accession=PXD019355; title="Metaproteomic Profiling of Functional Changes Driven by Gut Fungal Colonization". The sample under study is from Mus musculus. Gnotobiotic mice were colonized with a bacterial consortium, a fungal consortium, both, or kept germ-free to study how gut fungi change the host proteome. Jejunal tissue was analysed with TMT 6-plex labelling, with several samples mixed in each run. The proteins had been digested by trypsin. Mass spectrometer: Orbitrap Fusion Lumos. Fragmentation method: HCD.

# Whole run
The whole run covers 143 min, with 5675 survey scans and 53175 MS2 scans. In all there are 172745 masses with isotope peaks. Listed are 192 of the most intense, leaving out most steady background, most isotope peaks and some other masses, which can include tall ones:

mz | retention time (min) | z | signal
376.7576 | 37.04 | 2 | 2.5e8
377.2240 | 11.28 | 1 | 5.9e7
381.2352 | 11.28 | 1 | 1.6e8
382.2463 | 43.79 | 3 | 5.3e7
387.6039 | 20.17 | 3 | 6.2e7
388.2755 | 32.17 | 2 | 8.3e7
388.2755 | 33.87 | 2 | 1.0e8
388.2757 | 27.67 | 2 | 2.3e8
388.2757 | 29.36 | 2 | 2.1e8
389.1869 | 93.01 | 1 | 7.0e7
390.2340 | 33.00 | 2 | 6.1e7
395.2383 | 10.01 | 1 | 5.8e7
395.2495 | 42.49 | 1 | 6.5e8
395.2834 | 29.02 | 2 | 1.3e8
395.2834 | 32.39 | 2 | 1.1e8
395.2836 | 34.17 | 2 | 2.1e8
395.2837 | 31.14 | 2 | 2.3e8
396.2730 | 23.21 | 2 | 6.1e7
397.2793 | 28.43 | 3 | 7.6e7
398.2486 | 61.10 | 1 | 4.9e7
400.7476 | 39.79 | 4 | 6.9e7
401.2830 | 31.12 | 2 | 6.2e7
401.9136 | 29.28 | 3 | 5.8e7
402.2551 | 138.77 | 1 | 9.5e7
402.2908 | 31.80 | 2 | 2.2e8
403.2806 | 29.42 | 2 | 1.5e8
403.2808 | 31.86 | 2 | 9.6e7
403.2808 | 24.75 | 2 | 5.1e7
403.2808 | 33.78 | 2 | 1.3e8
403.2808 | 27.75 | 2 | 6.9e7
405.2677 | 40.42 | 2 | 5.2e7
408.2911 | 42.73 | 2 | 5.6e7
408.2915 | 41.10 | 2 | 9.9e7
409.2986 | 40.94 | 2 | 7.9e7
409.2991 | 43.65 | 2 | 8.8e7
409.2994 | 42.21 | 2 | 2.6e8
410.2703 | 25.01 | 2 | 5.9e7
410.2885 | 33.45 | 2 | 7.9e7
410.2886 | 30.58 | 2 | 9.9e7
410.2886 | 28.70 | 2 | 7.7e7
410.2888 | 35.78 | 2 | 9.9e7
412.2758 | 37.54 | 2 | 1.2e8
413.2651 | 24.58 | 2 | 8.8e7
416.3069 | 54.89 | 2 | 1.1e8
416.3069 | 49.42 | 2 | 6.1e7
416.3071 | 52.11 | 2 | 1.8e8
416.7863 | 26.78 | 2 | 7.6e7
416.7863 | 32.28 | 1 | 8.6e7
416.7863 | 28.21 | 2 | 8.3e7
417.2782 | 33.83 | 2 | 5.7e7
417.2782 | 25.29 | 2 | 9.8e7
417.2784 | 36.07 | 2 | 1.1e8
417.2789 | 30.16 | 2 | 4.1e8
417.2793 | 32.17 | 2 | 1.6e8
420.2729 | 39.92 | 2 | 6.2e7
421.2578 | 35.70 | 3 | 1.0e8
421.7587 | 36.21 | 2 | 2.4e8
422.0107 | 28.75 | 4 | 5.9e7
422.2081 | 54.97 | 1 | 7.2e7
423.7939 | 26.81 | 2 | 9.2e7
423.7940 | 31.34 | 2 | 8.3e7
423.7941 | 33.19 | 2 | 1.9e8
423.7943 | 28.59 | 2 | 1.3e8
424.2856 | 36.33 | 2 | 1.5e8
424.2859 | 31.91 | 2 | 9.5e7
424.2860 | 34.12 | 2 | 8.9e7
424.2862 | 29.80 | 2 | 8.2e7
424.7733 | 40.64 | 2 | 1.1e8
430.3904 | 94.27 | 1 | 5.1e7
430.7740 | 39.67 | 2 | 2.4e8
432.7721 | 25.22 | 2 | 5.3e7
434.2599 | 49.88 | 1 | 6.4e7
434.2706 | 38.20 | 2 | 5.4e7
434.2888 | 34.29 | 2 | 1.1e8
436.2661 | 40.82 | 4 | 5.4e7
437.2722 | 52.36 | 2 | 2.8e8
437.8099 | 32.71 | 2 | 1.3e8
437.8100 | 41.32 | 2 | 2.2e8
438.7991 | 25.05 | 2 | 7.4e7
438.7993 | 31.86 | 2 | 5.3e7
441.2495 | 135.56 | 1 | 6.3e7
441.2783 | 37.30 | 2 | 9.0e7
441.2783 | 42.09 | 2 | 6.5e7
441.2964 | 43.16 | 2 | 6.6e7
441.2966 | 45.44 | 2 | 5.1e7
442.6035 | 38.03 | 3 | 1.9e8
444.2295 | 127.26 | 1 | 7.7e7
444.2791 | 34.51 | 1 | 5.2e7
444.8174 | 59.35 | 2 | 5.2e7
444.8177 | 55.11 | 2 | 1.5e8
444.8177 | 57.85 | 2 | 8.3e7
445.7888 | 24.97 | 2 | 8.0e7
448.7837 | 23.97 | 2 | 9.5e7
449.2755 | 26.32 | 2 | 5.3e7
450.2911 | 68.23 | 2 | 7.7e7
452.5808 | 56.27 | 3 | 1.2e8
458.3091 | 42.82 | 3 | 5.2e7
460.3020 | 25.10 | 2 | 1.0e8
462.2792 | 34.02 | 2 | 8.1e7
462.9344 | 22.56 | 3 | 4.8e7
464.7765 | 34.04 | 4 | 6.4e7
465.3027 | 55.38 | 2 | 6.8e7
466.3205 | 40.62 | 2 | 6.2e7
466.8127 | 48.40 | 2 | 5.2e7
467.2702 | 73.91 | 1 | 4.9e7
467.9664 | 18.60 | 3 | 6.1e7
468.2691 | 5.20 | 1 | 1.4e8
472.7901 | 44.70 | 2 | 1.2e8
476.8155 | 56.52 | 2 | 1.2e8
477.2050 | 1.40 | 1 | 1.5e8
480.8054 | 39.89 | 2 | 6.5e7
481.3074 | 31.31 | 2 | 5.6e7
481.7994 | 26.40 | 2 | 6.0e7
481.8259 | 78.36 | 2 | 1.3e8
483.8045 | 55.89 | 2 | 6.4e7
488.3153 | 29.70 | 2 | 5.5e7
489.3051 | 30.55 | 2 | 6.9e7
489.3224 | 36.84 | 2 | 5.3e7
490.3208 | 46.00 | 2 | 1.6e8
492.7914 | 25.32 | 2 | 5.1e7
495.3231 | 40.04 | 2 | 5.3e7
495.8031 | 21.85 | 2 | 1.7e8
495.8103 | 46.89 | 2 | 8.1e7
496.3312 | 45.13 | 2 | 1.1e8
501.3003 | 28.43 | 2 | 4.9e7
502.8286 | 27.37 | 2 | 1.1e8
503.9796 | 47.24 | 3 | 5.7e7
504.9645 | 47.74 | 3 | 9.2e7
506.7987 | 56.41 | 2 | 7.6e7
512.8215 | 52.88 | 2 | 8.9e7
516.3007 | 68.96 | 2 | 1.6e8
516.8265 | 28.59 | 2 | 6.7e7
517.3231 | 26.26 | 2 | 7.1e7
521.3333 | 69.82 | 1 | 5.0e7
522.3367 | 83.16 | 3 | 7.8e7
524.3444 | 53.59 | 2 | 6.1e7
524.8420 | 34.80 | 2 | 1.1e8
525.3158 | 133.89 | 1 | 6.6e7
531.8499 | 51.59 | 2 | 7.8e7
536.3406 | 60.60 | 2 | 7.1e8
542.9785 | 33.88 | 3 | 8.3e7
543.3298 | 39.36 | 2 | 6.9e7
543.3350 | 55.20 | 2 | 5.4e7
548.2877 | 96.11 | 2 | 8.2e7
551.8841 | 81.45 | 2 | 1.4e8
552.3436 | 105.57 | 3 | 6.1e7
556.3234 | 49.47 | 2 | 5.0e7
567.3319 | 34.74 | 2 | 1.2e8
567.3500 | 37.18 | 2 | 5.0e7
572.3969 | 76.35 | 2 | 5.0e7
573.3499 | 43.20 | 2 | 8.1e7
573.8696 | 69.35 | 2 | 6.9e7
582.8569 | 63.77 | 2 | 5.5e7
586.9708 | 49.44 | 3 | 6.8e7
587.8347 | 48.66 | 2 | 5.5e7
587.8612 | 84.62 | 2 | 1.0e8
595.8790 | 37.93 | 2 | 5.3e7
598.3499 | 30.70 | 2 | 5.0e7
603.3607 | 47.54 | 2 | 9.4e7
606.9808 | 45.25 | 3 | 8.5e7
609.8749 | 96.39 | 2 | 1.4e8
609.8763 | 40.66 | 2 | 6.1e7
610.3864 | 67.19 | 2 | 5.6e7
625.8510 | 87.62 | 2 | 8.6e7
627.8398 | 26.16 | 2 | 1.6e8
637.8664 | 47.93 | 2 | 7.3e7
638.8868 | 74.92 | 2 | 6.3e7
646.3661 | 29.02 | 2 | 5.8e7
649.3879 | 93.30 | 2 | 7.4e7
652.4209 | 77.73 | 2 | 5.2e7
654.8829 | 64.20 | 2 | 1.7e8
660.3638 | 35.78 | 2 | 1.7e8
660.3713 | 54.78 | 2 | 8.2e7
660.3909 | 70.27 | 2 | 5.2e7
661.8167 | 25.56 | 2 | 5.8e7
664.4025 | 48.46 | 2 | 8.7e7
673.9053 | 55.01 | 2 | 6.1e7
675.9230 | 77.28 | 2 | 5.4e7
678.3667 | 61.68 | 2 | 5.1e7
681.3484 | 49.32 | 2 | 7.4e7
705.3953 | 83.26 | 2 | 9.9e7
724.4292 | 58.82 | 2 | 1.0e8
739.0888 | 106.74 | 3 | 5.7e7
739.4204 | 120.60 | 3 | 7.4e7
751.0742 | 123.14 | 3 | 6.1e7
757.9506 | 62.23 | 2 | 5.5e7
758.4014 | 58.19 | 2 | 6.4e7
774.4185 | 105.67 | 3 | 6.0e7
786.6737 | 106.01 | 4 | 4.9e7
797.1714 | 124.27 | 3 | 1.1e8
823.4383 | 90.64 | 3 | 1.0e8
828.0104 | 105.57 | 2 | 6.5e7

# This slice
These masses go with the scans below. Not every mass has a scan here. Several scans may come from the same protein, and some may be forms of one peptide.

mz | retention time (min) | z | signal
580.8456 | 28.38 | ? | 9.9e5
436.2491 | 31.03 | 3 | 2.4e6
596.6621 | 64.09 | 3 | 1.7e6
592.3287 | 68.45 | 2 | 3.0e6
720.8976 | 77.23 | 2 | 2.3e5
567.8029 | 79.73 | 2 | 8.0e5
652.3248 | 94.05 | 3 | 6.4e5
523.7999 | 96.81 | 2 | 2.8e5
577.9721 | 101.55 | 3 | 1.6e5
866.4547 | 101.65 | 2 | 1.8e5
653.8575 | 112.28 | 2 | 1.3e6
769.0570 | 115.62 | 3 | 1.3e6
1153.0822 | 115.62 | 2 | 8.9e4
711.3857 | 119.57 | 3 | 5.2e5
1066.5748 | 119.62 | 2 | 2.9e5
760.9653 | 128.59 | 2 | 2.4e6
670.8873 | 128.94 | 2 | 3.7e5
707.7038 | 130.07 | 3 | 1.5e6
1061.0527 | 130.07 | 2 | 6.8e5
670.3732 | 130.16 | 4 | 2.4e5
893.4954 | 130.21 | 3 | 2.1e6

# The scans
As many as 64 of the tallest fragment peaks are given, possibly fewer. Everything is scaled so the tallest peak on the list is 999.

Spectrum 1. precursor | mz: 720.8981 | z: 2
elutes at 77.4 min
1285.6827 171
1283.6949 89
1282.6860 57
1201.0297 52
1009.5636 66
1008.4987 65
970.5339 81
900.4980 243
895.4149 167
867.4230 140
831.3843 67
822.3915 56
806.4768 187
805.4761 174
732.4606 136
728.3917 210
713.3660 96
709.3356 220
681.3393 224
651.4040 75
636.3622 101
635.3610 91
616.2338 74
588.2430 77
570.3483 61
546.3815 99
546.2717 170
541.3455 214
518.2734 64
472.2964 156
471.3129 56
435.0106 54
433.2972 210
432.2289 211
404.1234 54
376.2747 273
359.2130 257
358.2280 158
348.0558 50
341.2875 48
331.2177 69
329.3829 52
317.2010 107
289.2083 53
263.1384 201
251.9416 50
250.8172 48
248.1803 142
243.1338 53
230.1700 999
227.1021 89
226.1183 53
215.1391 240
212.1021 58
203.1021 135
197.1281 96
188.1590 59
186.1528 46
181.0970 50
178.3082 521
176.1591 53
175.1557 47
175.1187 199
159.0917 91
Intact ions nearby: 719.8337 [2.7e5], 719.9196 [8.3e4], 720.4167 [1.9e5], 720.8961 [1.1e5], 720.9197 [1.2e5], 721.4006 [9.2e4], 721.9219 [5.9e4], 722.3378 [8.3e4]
Labelled peaks: {"y1 +K(+229.16)": 376.2747, "y2 +G": 433.2972, "y3 +L": 546.3815, "y4 +W": 732.4606, "y6 +NY": 1009.5636, "b1 +(+229.16)-S": 317.2010, "b2 +D": 432.2289, "b3 +N": 546.2717, "b4 +Y": 709.3356, "b5 +W": 895.4149, "b6 +L": 1008.4987, "a1": 289.2083, "a3": 518.2734, "a4": 681.3393, "a5": 867.4230, "imm. W": 159.0917, "whole tag": 230.1700}
Interpretation: (+229.16)-SDNYWLGK(+229.16), high, 99%

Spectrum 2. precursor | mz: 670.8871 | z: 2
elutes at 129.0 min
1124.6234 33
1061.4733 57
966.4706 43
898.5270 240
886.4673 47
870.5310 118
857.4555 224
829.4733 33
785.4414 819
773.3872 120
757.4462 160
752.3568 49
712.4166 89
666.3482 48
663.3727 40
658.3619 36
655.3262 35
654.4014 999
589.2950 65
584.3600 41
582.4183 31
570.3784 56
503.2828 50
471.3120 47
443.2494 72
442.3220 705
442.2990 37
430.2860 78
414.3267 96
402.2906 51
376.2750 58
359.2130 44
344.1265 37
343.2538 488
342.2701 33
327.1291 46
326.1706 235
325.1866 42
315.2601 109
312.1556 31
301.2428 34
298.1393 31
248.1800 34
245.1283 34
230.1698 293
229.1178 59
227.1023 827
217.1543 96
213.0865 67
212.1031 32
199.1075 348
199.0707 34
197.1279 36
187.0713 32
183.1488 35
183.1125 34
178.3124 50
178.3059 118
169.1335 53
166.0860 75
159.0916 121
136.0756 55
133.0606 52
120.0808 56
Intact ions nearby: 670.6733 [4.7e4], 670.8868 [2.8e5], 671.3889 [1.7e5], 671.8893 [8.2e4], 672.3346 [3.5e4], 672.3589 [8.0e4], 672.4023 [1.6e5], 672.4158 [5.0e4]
Labelled peaks: {"y2 +VV": 217.1543, "y4 +PE": 443.2494, "b1 +(+229.16)-L": 343.2538, "b2 +V": 442.3220, "b4 +PD": 654.4014, "b5 +M": 785.4414, "b6 +I": 898.5270, "b8 +PE": 1124.6234, "a1": 315.2601, "a2": 414.3267, "a5": 757.4462, "a6": 870.5310, "int. VP-CO": 169.1335, "int. VP": 197.1279, "int. PE-CO": 199.1075, "int. PD": 213.0865, "int. PE": 227.1023, "int. EV": 229.1178, "int. VPD": 312.1556, "int. PEV": 326.1706, "int. PDM": 344.1265, "whole tag": 230.1698}
Interpretation: (+229.16)-LVPDMIPEVV, high, 98%

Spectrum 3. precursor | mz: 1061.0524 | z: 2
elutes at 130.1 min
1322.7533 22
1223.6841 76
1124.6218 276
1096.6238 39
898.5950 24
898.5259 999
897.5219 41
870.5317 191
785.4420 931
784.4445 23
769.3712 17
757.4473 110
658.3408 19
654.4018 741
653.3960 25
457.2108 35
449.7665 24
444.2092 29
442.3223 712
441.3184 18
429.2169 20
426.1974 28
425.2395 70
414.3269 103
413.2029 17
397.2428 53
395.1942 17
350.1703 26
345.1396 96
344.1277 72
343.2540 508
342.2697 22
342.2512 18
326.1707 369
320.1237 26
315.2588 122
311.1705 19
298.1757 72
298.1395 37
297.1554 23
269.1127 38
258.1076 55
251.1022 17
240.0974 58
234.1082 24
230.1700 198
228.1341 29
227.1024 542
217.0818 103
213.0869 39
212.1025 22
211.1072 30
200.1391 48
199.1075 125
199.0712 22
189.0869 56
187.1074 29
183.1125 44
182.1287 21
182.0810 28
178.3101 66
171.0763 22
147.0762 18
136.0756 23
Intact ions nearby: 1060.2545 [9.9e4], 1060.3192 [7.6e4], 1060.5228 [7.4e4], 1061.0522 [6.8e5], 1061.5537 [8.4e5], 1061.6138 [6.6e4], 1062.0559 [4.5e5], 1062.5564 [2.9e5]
Relative to scan 2, the neutral mass is about 780.33 Da heavier. Recurring here: that scan's b1, b2, b4, b5, b6 and b8.
Labelled peaks: {"y1 +Y": 182.0810, "y2 +S": 269.1127, "b1 +(+229.16)-L": 343.2540, "b2 +V": 442.3223, "b4 +PD": 654.4018, "b5 +M": 785.4420, "b6 +I": 898.5259, "b8 +PE": 1124.6218, "b9 +V": 1223.6841, "b10 +V": 1322.7533, "y2-H2O": 251.1022, "a1": 315.2588, "a2": 414.3269, "a5": 757.4473, "a6": 870.5317, "a8": 1096.6238, "int. VS": 187.1074, "int. SE-CO": 189.0869, "int. SE-H2O": 199.0712, "int. PE-CO": 199.1075, "int. QV-CO": 200.1391, "int. PD": 213.0869, "int. SE": 217.0818, "int. PE": 227.1024, "int. QV": 228.1341, "int. EQ-H2O": 240.0974, "int. EQ": 258.1076, "int. PEV": 326.1707, "int. PDM": 344.1277, "int. SEQ": 345.1396, "int. PEVV": 425.2395, "int. VSEQ": 444.2092, "int. PDMI": 457.2108, "imm. Y": 136.0756, "whole tag": 230.1700}
Interpretation: (+229.16)-LVPDMIPEVVSEQVSSY, high, 99%

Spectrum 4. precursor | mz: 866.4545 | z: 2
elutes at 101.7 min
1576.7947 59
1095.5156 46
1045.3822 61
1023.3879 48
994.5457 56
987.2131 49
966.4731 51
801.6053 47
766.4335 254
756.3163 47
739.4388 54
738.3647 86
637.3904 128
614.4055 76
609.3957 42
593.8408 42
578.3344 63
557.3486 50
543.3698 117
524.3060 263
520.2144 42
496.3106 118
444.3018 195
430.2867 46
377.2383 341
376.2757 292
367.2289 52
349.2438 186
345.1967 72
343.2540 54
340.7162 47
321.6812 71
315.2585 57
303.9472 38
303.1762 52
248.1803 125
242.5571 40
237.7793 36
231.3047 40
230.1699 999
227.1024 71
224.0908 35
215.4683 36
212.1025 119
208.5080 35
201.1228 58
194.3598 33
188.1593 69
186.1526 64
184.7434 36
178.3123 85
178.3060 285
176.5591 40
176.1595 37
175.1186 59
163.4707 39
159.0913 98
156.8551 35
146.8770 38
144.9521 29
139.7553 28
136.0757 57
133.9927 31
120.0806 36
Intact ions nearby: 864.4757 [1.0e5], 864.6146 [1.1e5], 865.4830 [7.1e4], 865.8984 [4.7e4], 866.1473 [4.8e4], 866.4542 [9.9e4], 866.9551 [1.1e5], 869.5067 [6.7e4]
Labelled peaks: {"y1 +K(+229.16)": 376.2757, "y3 +SD": 578.3344, "y4 +C(+57.02)": 738.3647, "y6 +VE": 966.4731, "y7 +E": 1095.5156, "b1 +(+229.16)-F": 377.2383, "b2 +F": 524.3060, "b3 +I": 637.3904, "b4 +E": 766.4335, "b6 +VE": 994.5457, "a1": 349.2438, "a2": 496.3106, "a3": 609.3957, "imm. F": 120.0806, "whole tag": 230.1699}
Interpretation: (+229.16)-FFIEVEC(+57.02)SDK(+229.16), high, 99%

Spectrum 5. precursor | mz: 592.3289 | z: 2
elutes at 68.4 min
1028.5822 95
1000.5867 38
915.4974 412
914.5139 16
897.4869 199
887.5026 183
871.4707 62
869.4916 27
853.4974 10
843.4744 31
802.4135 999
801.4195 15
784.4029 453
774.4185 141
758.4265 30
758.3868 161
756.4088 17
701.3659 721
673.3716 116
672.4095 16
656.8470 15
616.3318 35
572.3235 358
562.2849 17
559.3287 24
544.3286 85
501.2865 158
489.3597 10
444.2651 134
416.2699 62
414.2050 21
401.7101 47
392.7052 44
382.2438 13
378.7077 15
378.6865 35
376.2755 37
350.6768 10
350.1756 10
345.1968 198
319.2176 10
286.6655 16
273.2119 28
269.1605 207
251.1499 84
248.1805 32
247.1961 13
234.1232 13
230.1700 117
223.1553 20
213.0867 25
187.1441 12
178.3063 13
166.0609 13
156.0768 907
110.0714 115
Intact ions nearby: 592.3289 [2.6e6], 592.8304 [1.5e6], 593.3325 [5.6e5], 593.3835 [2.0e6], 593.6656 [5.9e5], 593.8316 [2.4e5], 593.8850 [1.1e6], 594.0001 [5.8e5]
Labelled peaks: {"y1 +H": 156.0768, "y2 +L": 269.1605, "y3 +L": 382.2438, "b1 +(+229.16)-D": 345.1968, "b2 +V": 444.2651, "b3 +G": 501.2865, "b4 +A": 572.3235, "b5 +E": 701.3659, "b6 +T": 802.4135, "b7 +L": 915.4974, "b8 +L": 1028.5822, "y2-H2O": 251.1499, "b6-H2O": 784.4029, "b7-H2O": 897.4869, "a2": 416.2699, "a4": 544.3286, "a5": 673.3716, "a6": 774.4185, "a7": 887.5026, "a8": 1000.5867, "imm. H": 110.0714, "whole tag": 230.1700}
Interpretation: (+229.16)-DVGAETLLH, high, 99%

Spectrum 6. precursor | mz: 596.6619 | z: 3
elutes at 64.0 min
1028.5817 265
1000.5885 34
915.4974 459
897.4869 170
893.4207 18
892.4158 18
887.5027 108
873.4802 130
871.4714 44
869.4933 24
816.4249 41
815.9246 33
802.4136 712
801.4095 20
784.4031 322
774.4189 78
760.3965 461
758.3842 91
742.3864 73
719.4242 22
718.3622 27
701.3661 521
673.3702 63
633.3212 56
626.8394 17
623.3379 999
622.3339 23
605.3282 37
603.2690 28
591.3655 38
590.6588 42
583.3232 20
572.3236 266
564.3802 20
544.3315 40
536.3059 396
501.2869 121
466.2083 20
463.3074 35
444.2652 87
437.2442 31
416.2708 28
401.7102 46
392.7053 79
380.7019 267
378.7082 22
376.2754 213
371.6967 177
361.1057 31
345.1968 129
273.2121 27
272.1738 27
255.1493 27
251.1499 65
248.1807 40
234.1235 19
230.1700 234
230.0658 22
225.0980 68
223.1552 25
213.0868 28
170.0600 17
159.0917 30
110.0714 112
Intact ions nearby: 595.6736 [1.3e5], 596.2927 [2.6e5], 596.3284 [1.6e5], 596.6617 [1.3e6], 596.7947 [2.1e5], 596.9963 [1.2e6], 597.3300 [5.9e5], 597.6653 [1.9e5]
Compared with scan 5, this peptide measures about 604.32 Da heavier. Recurring here: that scan's b1, b2, b3, b4, b5, b6, b7 and b8. Shifted by that mass: that scan's y1 to 760.3965 (y4 here), y2 to 873.4802 (y5 here).
Labelled peaks: {"y1 +K(+229.16)": 376.2754, "y2 +C(+57.02)": 536.3059, "y3 +S": 623.3379, "y4 +H": 760.3965, "y4²⁺": 380.7019, "y5 +L": 873.4802, "y5²⁺": 437.2442, "b1 +(+229.16)-D": 345.1968, "b2 +V": 444.2652, "b3 +G": 501.2869, "b4 +A": 572.3236, "b5 +E": 701.3661, "b6 +T": 802.4136, "b7 +L": 915.4974, "b8 +L": 1028.5817, "b9²⁺ +H": 583.3232, "b10²⁺ +S": 626.8394, "y3-H2O": 605.3282, "y4-H2O": 742.3864, "y4-H2O²⁺": 371.6967, "b6-H2O": 784.4031, "b7-H2O": 897.4869, "a2": 416.2708, "a4": 544.3315, "a5": 673.3702, "a6": 774.4189, "a7": 887.5027, "a8": 1000.5885, "prec-H2O³⁺": 590.6588, "int. LH-CO": 223.1552, "int. HS": 225.0980, "int. LH": 251.1499, "imm. H": 110.0714, "whole tag": 230.1700}
Interpretation: (+229.16)-DVGAETLLHSC(+57.02)K(+229.16), high, 99%

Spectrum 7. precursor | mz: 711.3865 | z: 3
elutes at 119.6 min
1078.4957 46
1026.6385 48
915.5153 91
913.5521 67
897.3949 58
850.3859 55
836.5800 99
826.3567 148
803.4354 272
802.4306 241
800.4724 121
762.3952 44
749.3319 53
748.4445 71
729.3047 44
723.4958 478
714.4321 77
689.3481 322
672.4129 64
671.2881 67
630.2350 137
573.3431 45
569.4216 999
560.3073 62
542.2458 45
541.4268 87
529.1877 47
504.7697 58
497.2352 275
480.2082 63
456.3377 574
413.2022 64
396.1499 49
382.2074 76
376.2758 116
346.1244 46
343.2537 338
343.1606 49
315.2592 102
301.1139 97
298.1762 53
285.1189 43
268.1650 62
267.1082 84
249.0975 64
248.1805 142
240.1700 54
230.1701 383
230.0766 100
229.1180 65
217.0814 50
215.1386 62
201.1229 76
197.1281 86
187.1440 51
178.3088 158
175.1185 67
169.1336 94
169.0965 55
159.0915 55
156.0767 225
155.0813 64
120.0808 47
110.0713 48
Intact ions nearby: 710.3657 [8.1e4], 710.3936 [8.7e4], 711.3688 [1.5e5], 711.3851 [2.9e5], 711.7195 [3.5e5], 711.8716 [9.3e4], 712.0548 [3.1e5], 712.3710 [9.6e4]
Labelled peaks: {"y1 +H": 156.0767, "y2 +E": 285.1189, "y4 +DE": 529.1877, "y5 +T": 630.2350, "y6 +V": 729.3047, "y7 +P": 826.3567, "y8 +A": 897.3949, "b1 +(+229.16)-I": 343.2537, "b2 +L": 456.3377, "b3 +I": 569.4216, "b5 +PG": 723.4958, "b6 +I": 836.5800, "y2-H2O": 267.1082, "y3-H2O": 396.1499, "a1": 315.2592, "a3": 541.4268, "int. PG": 155.0813, "int. AP": 169.0965, "int. PV-CO": 169.1336, "int. PV": 197.1281, "int. VT": 201.1229, "int. TD": 217.0814, "int. ND": 230.0766, "int. IPG": 268.1650, "int. PVT": 298.1762, "int. NDA": 301.1139, "int. IND": 343.1606, "int. TDE": 346.1244, "int. PGIN": 382.2074, "int. PVTD": 413.2022, "int. PGIND": 497.2352, "int. PVTDE": 542.2458, "int. PVTDEE": 671.2881, "imm. H": 110.0713, "whole tag": 230.1701}
Interpretation: (+229.16)-ILIPGINDAVAPVTDEEH, high, 99%

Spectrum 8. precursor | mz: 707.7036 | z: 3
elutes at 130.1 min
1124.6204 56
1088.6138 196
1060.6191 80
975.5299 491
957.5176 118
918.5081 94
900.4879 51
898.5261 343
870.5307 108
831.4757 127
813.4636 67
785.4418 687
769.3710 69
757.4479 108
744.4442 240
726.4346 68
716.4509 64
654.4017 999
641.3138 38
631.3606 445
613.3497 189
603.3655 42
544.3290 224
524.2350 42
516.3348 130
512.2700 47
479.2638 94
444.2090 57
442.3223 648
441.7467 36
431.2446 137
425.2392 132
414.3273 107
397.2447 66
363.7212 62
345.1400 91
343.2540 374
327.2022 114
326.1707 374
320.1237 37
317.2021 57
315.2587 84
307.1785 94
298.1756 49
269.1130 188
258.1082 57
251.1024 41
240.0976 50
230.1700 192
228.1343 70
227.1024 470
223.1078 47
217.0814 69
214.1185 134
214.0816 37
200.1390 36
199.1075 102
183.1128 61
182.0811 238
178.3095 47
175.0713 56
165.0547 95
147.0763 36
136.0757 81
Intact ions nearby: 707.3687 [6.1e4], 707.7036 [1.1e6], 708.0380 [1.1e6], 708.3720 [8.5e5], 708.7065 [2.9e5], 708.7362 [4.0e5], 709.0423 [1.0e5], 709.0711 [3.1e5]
The same neutral mass as scan 3, at another charge and at about the same time. Shared peaks include scan 3's b1, b2, b4, b5, b6, b8, y1 and y2.
Labelled peaks: {"y1 +Y": 182.0811, "y2 +S": 269.1130, "b1 +(+229.16)-L": 343.2540, "b2 +V": 442.3223, "b4 +PD": 654.4017, "b5 +M": 785.4418, "b6 +I": 898.5261, "b8 +PE": 1124.6204, "y2-H2O": 251.1024, "a1": 315.2587, "a2": 414.3273, "a5": 757.4479, "a6": 870.5307, "int. PEV": 326.1707, "int. SEQ": 345.1400, "int. PEVV": 425.2392, "int. VSEQ": 444.2090, "int. PEVVS": 512.2700, "int. PEVVSE": 641.3138, "imm. Y": 136.0757, "whole tag": 230.1700}
Interpretation: (+229.16)-LVPDMIPEVVSEQVSSY, high, 99%

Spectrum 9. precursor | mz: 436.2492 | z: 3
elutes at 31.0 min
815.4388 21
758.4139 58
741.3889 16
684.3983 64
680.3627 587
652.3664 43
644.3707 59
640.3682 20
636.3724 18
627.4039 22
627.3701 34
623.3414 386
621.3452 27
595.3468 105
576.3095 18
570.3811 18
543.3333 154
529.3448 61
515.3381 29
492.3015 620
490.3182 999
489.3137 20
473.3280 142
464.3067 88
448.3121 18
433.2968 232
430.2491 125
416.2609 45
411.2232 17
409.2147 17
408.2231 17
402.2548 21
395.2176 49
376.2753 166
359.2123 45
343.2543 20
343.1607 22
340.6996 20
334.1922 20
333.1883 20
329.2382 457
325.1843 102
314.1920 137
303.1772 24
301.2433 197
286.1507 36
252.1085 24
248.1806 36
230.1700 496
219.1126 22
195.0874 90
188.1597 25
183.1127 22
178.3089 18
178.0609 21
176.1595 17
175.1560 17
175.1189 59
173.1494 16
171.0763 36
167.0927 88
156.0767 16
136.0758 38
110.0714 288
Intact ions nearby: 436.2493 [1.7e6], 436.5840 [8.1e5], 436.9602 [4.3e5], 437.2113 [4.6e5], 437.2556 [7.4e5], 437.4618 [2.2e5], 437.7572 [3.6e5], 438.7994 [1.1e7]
Labelled peaks: {"y1 +K(+229.16)": 376.2753, "y2 +G": 433.2968, "y3 +G": 490.3182, "y4²⁺ +H": 314.1920, "y5 +G": 684.3983, "y6 +M": 815.4388, "y6²⁺": 408.2231, "b1 +(+229.16)-V": 329.2382, "b2 +Y": 492.3015, "b3 +M": 623.3414, "b4 +G": 680.3627, "b5²⁺ +H": 409.2147, "y5-NH3²⁺": 334.1922, "a1": 301.2433, "a2": 464.3067, "a3": 595.3468, "a4": 652.3664, "prec-H2O³⁺": 430.2491, "int. GH-CO": 167.0927, "int. GH": 195.0874, "int. GHG": 252.1085, "imm. H": 110.0714, "imm. Y": 136.0758, "whole tag": 230.1700}
Interpretation: (+229.16)-VYMGHGGK(+229.16), high, 99%

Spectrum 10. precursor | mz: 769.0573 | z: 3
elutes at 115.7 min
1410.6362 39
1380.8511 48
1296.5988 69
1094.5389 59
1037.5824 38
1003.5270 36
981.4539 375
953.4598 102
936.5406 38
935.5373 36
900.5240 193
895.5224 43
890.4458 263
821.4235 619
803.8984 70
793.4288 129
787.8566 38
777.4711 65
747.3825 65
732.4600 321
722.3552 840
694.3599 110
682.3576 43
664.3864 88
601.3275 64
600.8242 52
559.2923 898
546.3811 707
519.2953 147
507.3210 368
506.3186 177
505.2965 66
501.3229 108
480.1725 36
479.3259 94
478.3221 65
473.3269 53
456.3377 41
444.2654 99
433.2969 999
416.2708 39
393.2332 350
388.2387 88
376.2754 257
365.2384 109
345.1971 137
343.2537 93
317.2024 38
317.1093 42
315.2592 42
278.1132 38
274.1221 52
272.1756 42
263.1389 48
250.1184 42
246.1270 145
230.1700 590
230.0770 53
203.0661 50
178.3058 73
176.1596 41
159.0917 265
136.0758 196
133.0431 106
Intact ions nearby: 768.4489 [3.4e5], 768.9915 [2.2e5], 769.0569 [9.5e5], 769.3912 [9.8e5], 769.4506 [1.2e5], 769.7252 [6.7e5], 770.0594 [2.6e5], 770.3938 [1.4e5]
Compared with scan 1, the neutral mass is about 864.37 Da heavier. Shared peaks include that scan's y1, y2, y3 and y4. Moved by the same mass: scan 1's b2 to 1296.5988 (b9 here), b3 to 1410.6362 (b10 here).
Labelled peaks: {"y1 +K(+229.16)": 376.2754, "y2 +G": 433.2969, "y3 +L": 546.3811, "y4 +W": 732.4600, "y5 +Y": 895.5224, "b1 +(+229.16)-D": 345.1971, "b2 +V": 444.2654, "b3 +D": 559.2923, "b4 +Y": 722.3552, "b5 +V": 821.4235, "b6 +C(+57.02)": 981.4539, "b7 +I": 1094.5389, "b9 +SD": 1296.5988, "b10 +N": 1410.6362, "a1": 317.2024, "a2": 416.2708, "a4": 694.3599, "a5": 793.4288, "a6": 953.4598, "int. SD": 203.0661, "int. DN": 230.0770, "int. C(+57.02)I-CO": 246.1270, "int. NY-CO": 250.1184, "int. YV": 263.1389, "int. C(+57.02)I": 274.1221, "int. NY": 278.1132, "int. SDN": 317.1093, "int. SDNY": 480.1725, "imm. C(cam)": 133.0431, "imm. Y": 136.0758, "imm. W": 159.0917, "whole tag": 230.1700}
Interpretation: (+229.16)-DVDYVC(+57.02)ISDNYWLGK(+229.16), high, 99%

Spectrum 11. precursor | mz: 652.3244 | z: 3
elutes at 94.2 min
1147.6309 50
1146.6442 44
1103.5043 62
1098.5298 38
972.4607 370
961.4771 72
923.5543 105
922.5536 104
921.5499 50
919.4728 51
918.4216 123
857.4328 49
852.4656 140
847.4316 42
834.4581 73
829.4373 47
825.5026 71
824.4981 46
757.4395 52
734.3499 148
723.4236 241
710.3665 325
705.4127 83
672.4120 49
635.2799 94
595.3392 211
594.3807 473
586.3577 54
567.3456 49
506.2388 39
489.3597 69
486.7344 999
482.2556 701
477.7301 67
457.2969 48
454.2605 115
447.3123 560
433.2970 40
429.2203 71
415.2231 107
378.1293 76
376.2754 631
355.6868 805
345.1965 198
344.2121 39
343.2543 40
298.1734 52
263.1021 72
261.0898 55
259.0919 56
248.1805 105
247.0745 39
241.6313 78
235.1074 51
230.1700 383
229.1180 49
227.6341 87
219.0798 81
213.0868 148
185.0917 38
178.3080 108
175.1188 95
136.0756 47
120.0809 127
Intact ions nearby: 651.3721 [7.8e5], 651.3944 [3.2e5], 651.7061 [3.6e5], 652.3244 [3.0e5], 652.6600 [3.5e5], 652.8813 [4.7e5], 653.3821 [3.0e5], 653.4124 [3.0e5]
Labelled peaks: {"y1 +K(+229.16)": 376.2754, "y2 +A": 447.3123, "y3 +F": 594.3807, "y4 +E": 723.4236, "y5 +E": 852.4656, "y7 +DM": 1098.5298, "b1 +(+229.16)-D": 345.1965, "b2 +H": 482.2556, "b2²⁺": 241.6313, "b3 +I": 595.3392, "b3²⁺": 298.1734, "b4 +D": 710.3665, "b4²⁺": 355.6868, "b5 +F": 857.4328, "b5²⁺": 429.2203, "b6 +D": 972.4607, "b6²⁺": 486.7344, "b7 +M": 1103.5043, "y4-H2O": 705.4127, "y5-H2O": 834.4581, "b6-H2O²⁺": 477.7301, "a2": 454.2605, "a3": 567.3456, "a5": 829.4373, "int. DM-CO": 219.0798, "int. ID": 229.1180, "int. DF-CO": 235.1074, "int. DM": 247.0745, "int. EE": 259.0919, "int. ME": 261.0898, "int. DF": 263.1021, "int. DFD": 378.1293, "imm. F": 120.0809, "whole tag": 230.1700}
Interpretation: (+229.16)-DHIDFDMEEFAK(+229.16), high, 99%

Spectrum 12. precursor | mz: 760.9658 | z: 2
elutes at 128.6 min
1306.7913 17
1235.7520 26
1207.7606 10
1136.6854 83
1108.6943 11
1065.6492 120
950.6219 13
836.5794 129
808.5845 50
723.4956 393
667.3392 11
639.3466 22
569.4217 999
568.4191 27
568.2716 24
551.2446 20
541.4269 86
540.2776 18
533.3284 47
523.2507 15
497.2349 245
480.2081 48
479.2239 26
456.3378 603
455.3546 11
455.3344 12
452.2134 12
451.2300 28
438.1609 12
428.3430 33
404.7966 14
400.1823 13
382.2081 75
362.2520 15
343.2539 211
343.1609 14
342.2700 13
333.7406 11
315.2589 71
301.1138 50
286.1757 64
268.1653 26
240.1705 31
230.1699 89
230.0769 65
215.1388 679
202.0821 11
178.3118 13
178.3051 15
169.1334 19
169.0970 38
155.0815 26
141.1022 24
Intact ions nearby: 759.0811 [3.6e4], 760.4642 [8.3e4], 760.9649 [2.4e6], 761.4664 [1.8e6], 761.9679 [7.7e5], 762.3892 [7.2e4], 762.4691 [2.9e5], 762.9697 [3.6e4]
Relative to scan 7, the neutral mass is about 611.22 Da lighter. Recurring here: scan 7's b1, b2, b3, b5 and b6. Moved by the same mass: that scan's y7 to 215.1388 (y2 here), y8 to 286.1757 (y3 here).
Labelled peaks: {"y2 +PV": 215.1388, "y3 +A": 286.1757, "b1 +(+229.16)-I": 343.2539, "b2 +L": 456.3378, "b3 +I": 569.4217, "b5 +PG": 723.4956, "b6 +I": 836.5794, "b7 +N": 950.6219, "b8 +D": 1065.6492, "b9 +A": 1136.6854, "b10 +V": 1235.7520, "b11 +A": 1306.7913, "y3-H2O": 268.1653, "y7-H2O": 667.3392, "a1": 315.2589, "a2": 428.3430, "a3": 541.4269, "a6": 808.5845, "a9": 1108.6943, "a10": 1207.7606, "int. AP-CO": 141.1022, "int. PG": 155.0815, "int. AP": 169.0970, "int. ND-CO": 202.0821, "int. ND": 230.0769, "int. NDA": 301.1138, "int. IND": 343.1609, "int. PGIN": 382.2081, "int. GIND": 400.1823, "int. PGIND": 497.2349, "int. PGINDA": 568.2716, "whole tag": 230.1699}
Interpretation: (+229.16)-ILIPGINDAVAPV, high, 99%

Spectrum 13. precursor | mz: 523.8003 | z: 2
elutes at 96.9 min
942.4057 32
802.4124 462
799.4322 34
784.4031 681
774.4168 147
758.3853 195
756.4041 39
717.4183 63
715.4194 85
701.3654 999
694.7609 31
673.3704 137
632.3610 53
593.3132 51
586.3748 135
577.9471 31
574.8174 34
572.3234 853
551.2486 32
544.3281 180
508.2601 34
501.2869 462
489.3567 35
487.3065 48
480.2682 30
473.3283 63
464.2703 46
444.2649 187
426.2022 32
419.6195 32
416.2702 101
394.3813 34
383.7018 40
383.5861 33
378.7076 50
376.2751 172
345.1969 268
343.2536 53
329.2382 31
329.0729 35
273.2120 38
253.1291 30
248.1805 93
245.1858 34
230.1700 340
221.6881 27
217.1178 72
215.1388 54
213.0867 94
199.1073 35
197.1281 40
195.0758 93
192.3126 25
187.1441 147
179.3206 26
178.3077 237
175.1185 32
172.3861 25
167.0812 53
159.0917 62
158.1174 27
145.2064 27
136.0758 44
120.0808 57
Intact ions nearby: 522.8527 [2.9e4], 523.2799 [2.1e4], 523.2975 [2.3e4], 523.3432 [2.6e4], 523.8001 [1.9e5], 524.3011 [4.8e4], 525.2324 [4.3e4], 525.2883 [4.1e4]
Against scan 5, the neutral mass is about 137.06 Da lighter. The peaks in common include scan 5's b1, b2, b3, b4, b5 and b6. Shifted by that mass: that scan's y3 to 245.1858 (y2 here).
Labelled peaks: {"y2 +LL": 245.1858, "b1 +(+229.16)-D": 345.1969, "b2 +V": 444.2649, "b3 +G": 501.2869, "b4 +A": 572.3234, "b5 +E": 701.3654, "b6 +T": 802.4124, "b6-H2O": 784.4031, "a2": 416.2702, "a4": 544.3281, "a5": 673.3704, "a6": 774.4168, "int. TL-CO": 187.1441, "int. TL-H2O": 197.1281, "int. TL": 215.1388, "whole tag": 230.1700}
Interpretation: (+229.16)-DVGAETLL, high, 98%

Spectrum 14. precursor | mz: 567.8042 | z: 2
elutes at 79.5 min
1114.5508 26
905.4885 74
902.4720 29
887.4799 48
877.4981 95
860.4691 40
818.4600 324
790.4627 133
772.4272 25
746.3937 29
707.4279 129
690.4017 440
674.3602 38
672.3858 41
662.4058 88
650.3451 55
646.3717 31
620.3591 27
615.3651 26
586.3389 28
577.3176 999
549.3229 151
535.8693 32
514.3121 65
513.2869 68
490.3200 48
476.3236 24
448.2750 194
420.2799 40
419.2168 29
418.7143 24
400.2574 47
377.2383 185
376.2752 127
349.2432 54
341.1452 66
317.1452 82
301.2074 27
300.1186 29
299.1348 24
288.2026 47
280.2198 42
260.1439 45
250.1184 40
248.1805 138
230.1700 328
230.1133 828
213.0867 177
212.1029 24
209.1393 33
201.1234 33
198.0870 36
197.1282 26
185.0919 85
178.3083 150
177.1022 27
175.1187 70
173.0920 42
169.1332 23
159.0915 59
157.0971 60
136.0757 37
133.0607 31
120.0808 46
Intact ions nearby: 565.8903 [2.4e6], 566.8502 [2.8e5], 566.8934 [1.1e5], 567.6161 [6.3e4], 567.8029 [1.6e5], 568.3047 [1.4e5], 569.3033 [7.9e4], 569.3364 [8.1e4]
Labelled peaks: {"y1 +N": 133.0607, "y2 +P": 230.1133, "y3 +S": 317.1452, "b1 +(+229.16)-F": 377.2383, "b2 +A": 448.2750, "b3 +E": 577.3176, "b4 +L": 690.4017, "b5 +Q": 818.4600, "b6 +S": 905.4885, "y2-H2O": 212.1029, "y2-NH3": 213.0867, "y3-H2O": 299.1348, "y3-NH3": 300.1186, "b4-H2O": 672.3858, "b6-H2O": 887.4799, "a1": 349.2432, "a2": 420.2799, "a3": 549.3229, "a4": 662.4058, "a5": 790.4627, "a6": 877.4981, "int. SP-CO": 157.0971, "int. SP": 185.0919, "imm. F": 120.0808, "whole tag": 230.1700}
Interpretation: (+229.16)-FAELQSPN, high, 99%

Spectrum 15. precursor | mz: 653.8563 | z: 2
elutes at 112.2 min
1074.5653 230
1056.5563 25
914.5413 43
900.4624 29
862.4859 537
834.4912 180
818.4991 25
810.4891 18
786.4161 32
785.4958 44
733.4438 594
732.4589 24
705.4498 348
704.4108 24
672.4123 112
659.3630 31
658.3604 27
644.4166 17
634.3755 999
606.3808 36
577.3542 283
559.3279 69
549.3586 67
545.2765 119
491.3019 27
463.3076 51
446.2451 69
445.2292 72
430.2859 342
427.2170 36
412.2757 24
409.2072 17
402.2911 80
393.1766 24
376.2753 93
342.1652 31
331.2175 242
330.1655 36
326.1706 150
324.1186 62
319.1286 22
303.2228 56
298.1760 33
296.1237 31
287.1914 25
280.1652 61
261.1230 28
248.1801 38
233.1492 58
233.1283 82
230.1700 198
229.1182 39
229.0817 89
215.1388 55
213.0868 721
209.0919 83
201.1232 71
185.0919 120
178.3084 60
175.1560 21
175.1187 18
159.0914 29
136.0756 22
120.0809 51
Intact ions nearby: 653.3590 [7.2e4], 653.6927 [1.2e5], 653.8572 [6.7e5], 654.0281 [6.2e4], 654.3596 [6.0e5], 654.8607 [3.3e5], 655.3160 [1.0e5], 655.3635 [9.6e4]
Labelled peaks: {"y2 +LT": 233.1492, "y4 +PD": 445.2292, "b1 +(+229.16)-T": 331.2175, "b2 +V": 430.2859, "b3 +F": 577.3542, "b4 +G": 634.3755, "b5 +V": 733.4438, "b6 +E": 862.4859, "b8 +PD": 1074.5653, "y2-H2O": 215.1388, "y3-H2O": 330.1655, "y4-H2O": 427.2170, "b2-H2O": 412.2757, "b8-H2O": 1056.5563, "a1": 303.2228, "a2": 402.2911, "a3": 549.3586, "a4": 606.3808, "a5": 705.4498, "a6": 834.4912, "int. PD-CO": 185.0919, "int. VE-CO": 201.1232, "int. PD": 213.0868, "int. VE": 229.1182, "int. VEP": 326.1706, "imm. F": 120.0809, "whole tag": 230.1700}
Interpretation: (+229.16)-TVFGVEPDLT, high, 99%

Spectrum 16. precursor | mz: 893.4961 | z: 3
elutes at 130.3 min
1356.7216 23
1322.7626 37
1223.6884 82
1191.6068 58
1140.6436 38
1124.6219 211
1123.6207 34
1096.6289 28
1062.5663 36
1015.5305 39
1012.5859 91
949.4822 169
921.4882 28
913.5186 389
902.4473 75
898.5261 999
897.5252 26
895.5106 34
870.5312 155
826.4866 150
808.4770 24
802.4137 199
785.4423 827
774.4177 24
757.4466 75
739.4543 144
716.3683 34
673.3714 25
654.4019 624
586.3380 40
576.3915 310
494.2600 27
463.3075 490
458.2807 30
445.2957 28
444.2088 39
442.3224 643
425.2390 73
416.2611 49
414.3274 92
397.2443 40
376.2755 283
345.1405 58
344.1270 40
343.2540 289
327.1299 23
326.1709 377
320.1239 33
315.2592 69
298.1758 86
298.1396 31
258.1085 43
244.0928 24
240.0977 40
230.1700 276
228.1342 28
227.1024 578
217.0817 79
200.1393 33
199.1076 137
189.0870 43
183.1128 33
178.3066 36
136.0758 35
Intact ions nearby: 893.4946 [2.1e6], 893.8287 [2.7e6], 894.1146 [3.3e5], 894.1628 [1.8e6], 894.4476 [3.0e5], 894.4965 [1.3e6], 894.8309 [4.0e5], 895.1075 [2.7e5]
Compared with scan 3, the neutral mass is about 557.38 Da heavier. The peaks in common include that scan's b1, b2, b4, b5, b6, b8, b9 and b10. Shifted by that mass: scan 3's y1 to 739.4543 (y4 here), y2 to 826.4866 (y5 here).
Labelled peaks: {"y1 +K(+229.16)": 376.2755, "y2 +S": 463.3075, "y3 +L": 576.3915, "y4 +Y": 739.4543, "y5 +S": 826.4866, "y6 +S": 913.5186, "y7 +V": 1012.5859, "y8 +Q": 1140.6436, "y10 +SE": 1356.7216, "b1 +(+229.16)-L": 343.2540, "b2 +V": 442.3224, "b4 +PD": 654.4019, "b5 +M": 785.4423, "b6 +I": 898.5261, "b8 +PE": 1124.6219, "b9 +V": 1223.6884, "b10 +V": 1322.7626, "y2-H2O": 445.2957, "y5-H2O": 808.4770, "y6-H2O": 895.5106, "y8-NH3": 1123.6207, "a1": 315.2592, "a2": 414.3274, "a5": 757.4466, "a6": 870.5312, "a8": 1096.6289, "int. SE-CO": 189.0870, "int. PE-CO": 199.1076, "int. QV-CO": 200.1393, "int. SE": 217.0817, "int. PE": 227.1024, "int. QV": 228.1342, "int. EQ-H2O": 240.0977, "int. EQ": 258.1085, "int. PEV": 326.1709, "int. SEQ-H2O": 327.1299, "int. PDM": 344.1270, "int. SEQ": 345.1405, "int. PEVV": 425.2390, "int. VSEQ": 444.2088, "imm. Y": 136.0758, "whole tag": 230.1700}
Interpretation: (+229.16)-LVPDMIPEVVSEQVSSYLSK(+229.16), high, 99%
Likely interfering peptide: (+229.16)-EVQSEFIEVMNEIWANDQIR [z=3] - y3 416.2611, b2 458.2807, b3 586.3380, b4 673.3714, y6 716.3683, b5 802.4137, y7 902.4473, b6 949.4822, y8 1015.5305, b7 1062.5663, b8 1191.6068

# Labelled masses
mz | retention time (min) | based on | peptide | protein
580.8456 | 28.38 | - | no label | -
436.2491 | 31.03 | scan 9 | (+229.16)-VYMGHGGK(+229.16) | Cndp2
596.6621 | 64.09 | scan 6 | (+229.16)-DVGAETLLHSC(+57.02)K(+229.16) | Cndp2
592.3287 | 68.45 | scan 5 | (+229.16)-DVGAETLLH | Cndp2
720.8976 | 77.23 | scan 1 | (+229.16)-SDNYWLGK(+229.16) | Cndp2
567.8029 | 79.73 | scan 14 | (+229.16)-FAELQSPN | Cndp2
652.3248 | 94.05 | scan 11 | (+229.16)-DHIDFDMEEFAK(+229.16) | Cndp2
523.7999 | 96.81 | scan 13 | (+229.16)-DVGAETLL | Cndp2
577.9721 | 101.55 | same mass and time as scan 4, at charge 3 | (+229.16)-FFIEVEC(+57.02)SDK(+229.16) | Cndp2
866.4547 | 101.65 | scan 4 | (+229.16)-FFIEVEC(+57.02)SDK(+229.16) | Cndp2
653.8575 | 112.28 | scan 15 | (+229.16)-TVFGVEPDLT | Cndp2
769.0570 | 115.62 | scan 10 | (+229.16)-DVDYVC(+57.02)ISDNYWLGK(+229.16) | Cndp2
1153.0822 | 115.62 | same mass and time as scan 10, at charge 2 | (+229.16)-DVDYVC(+57.02)ISDNYWLGK(+229.16) | Cndp2
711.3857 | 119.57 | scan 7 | (+229.16)-ILIPGINDAVAPVTDEEH | Cndp2
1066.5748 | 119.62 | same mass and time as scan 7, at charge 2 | (+229.16)-ILIPGINDAVAPVTDEEH | Cndp2
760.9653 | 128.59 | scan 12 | (+229.16)-ILIPGINDAVAPV | Cndp2
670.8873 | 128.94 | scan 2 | (+229.16)-LVPDMIPEVV | Cndp2
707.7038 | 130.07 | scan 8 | (+229.16)-LVPDMIPEVVSEQVSSY | Cndp2
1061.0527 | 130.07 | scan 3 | (+229.16)-LVPDMIPEVVSEQVSSY | Cndp2
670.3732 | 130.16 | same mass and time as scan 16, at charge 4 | (+229.16)-LVPDMIPEVVSEQVSSYLSK(+229.16) | Cndp2
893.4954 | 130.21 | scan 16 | (+229.16)-LVPDMIPEVVSEQVSSYLSK(+229.16) | Cndp2

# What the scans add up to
- Scans 1, 2, 3, 4, 5, 6, 7, 8, 9, 10, 11, 12, 13, 14, 15 and 16: 15 peptides of Cytosolic non-specific dipeptidase (Cndp2, Q9D1A2). These scans cover residues 187-201, 216-225, 257-274, 278-301, 344-363, 365-372, 376-383 and 403-412 of its 475 residues.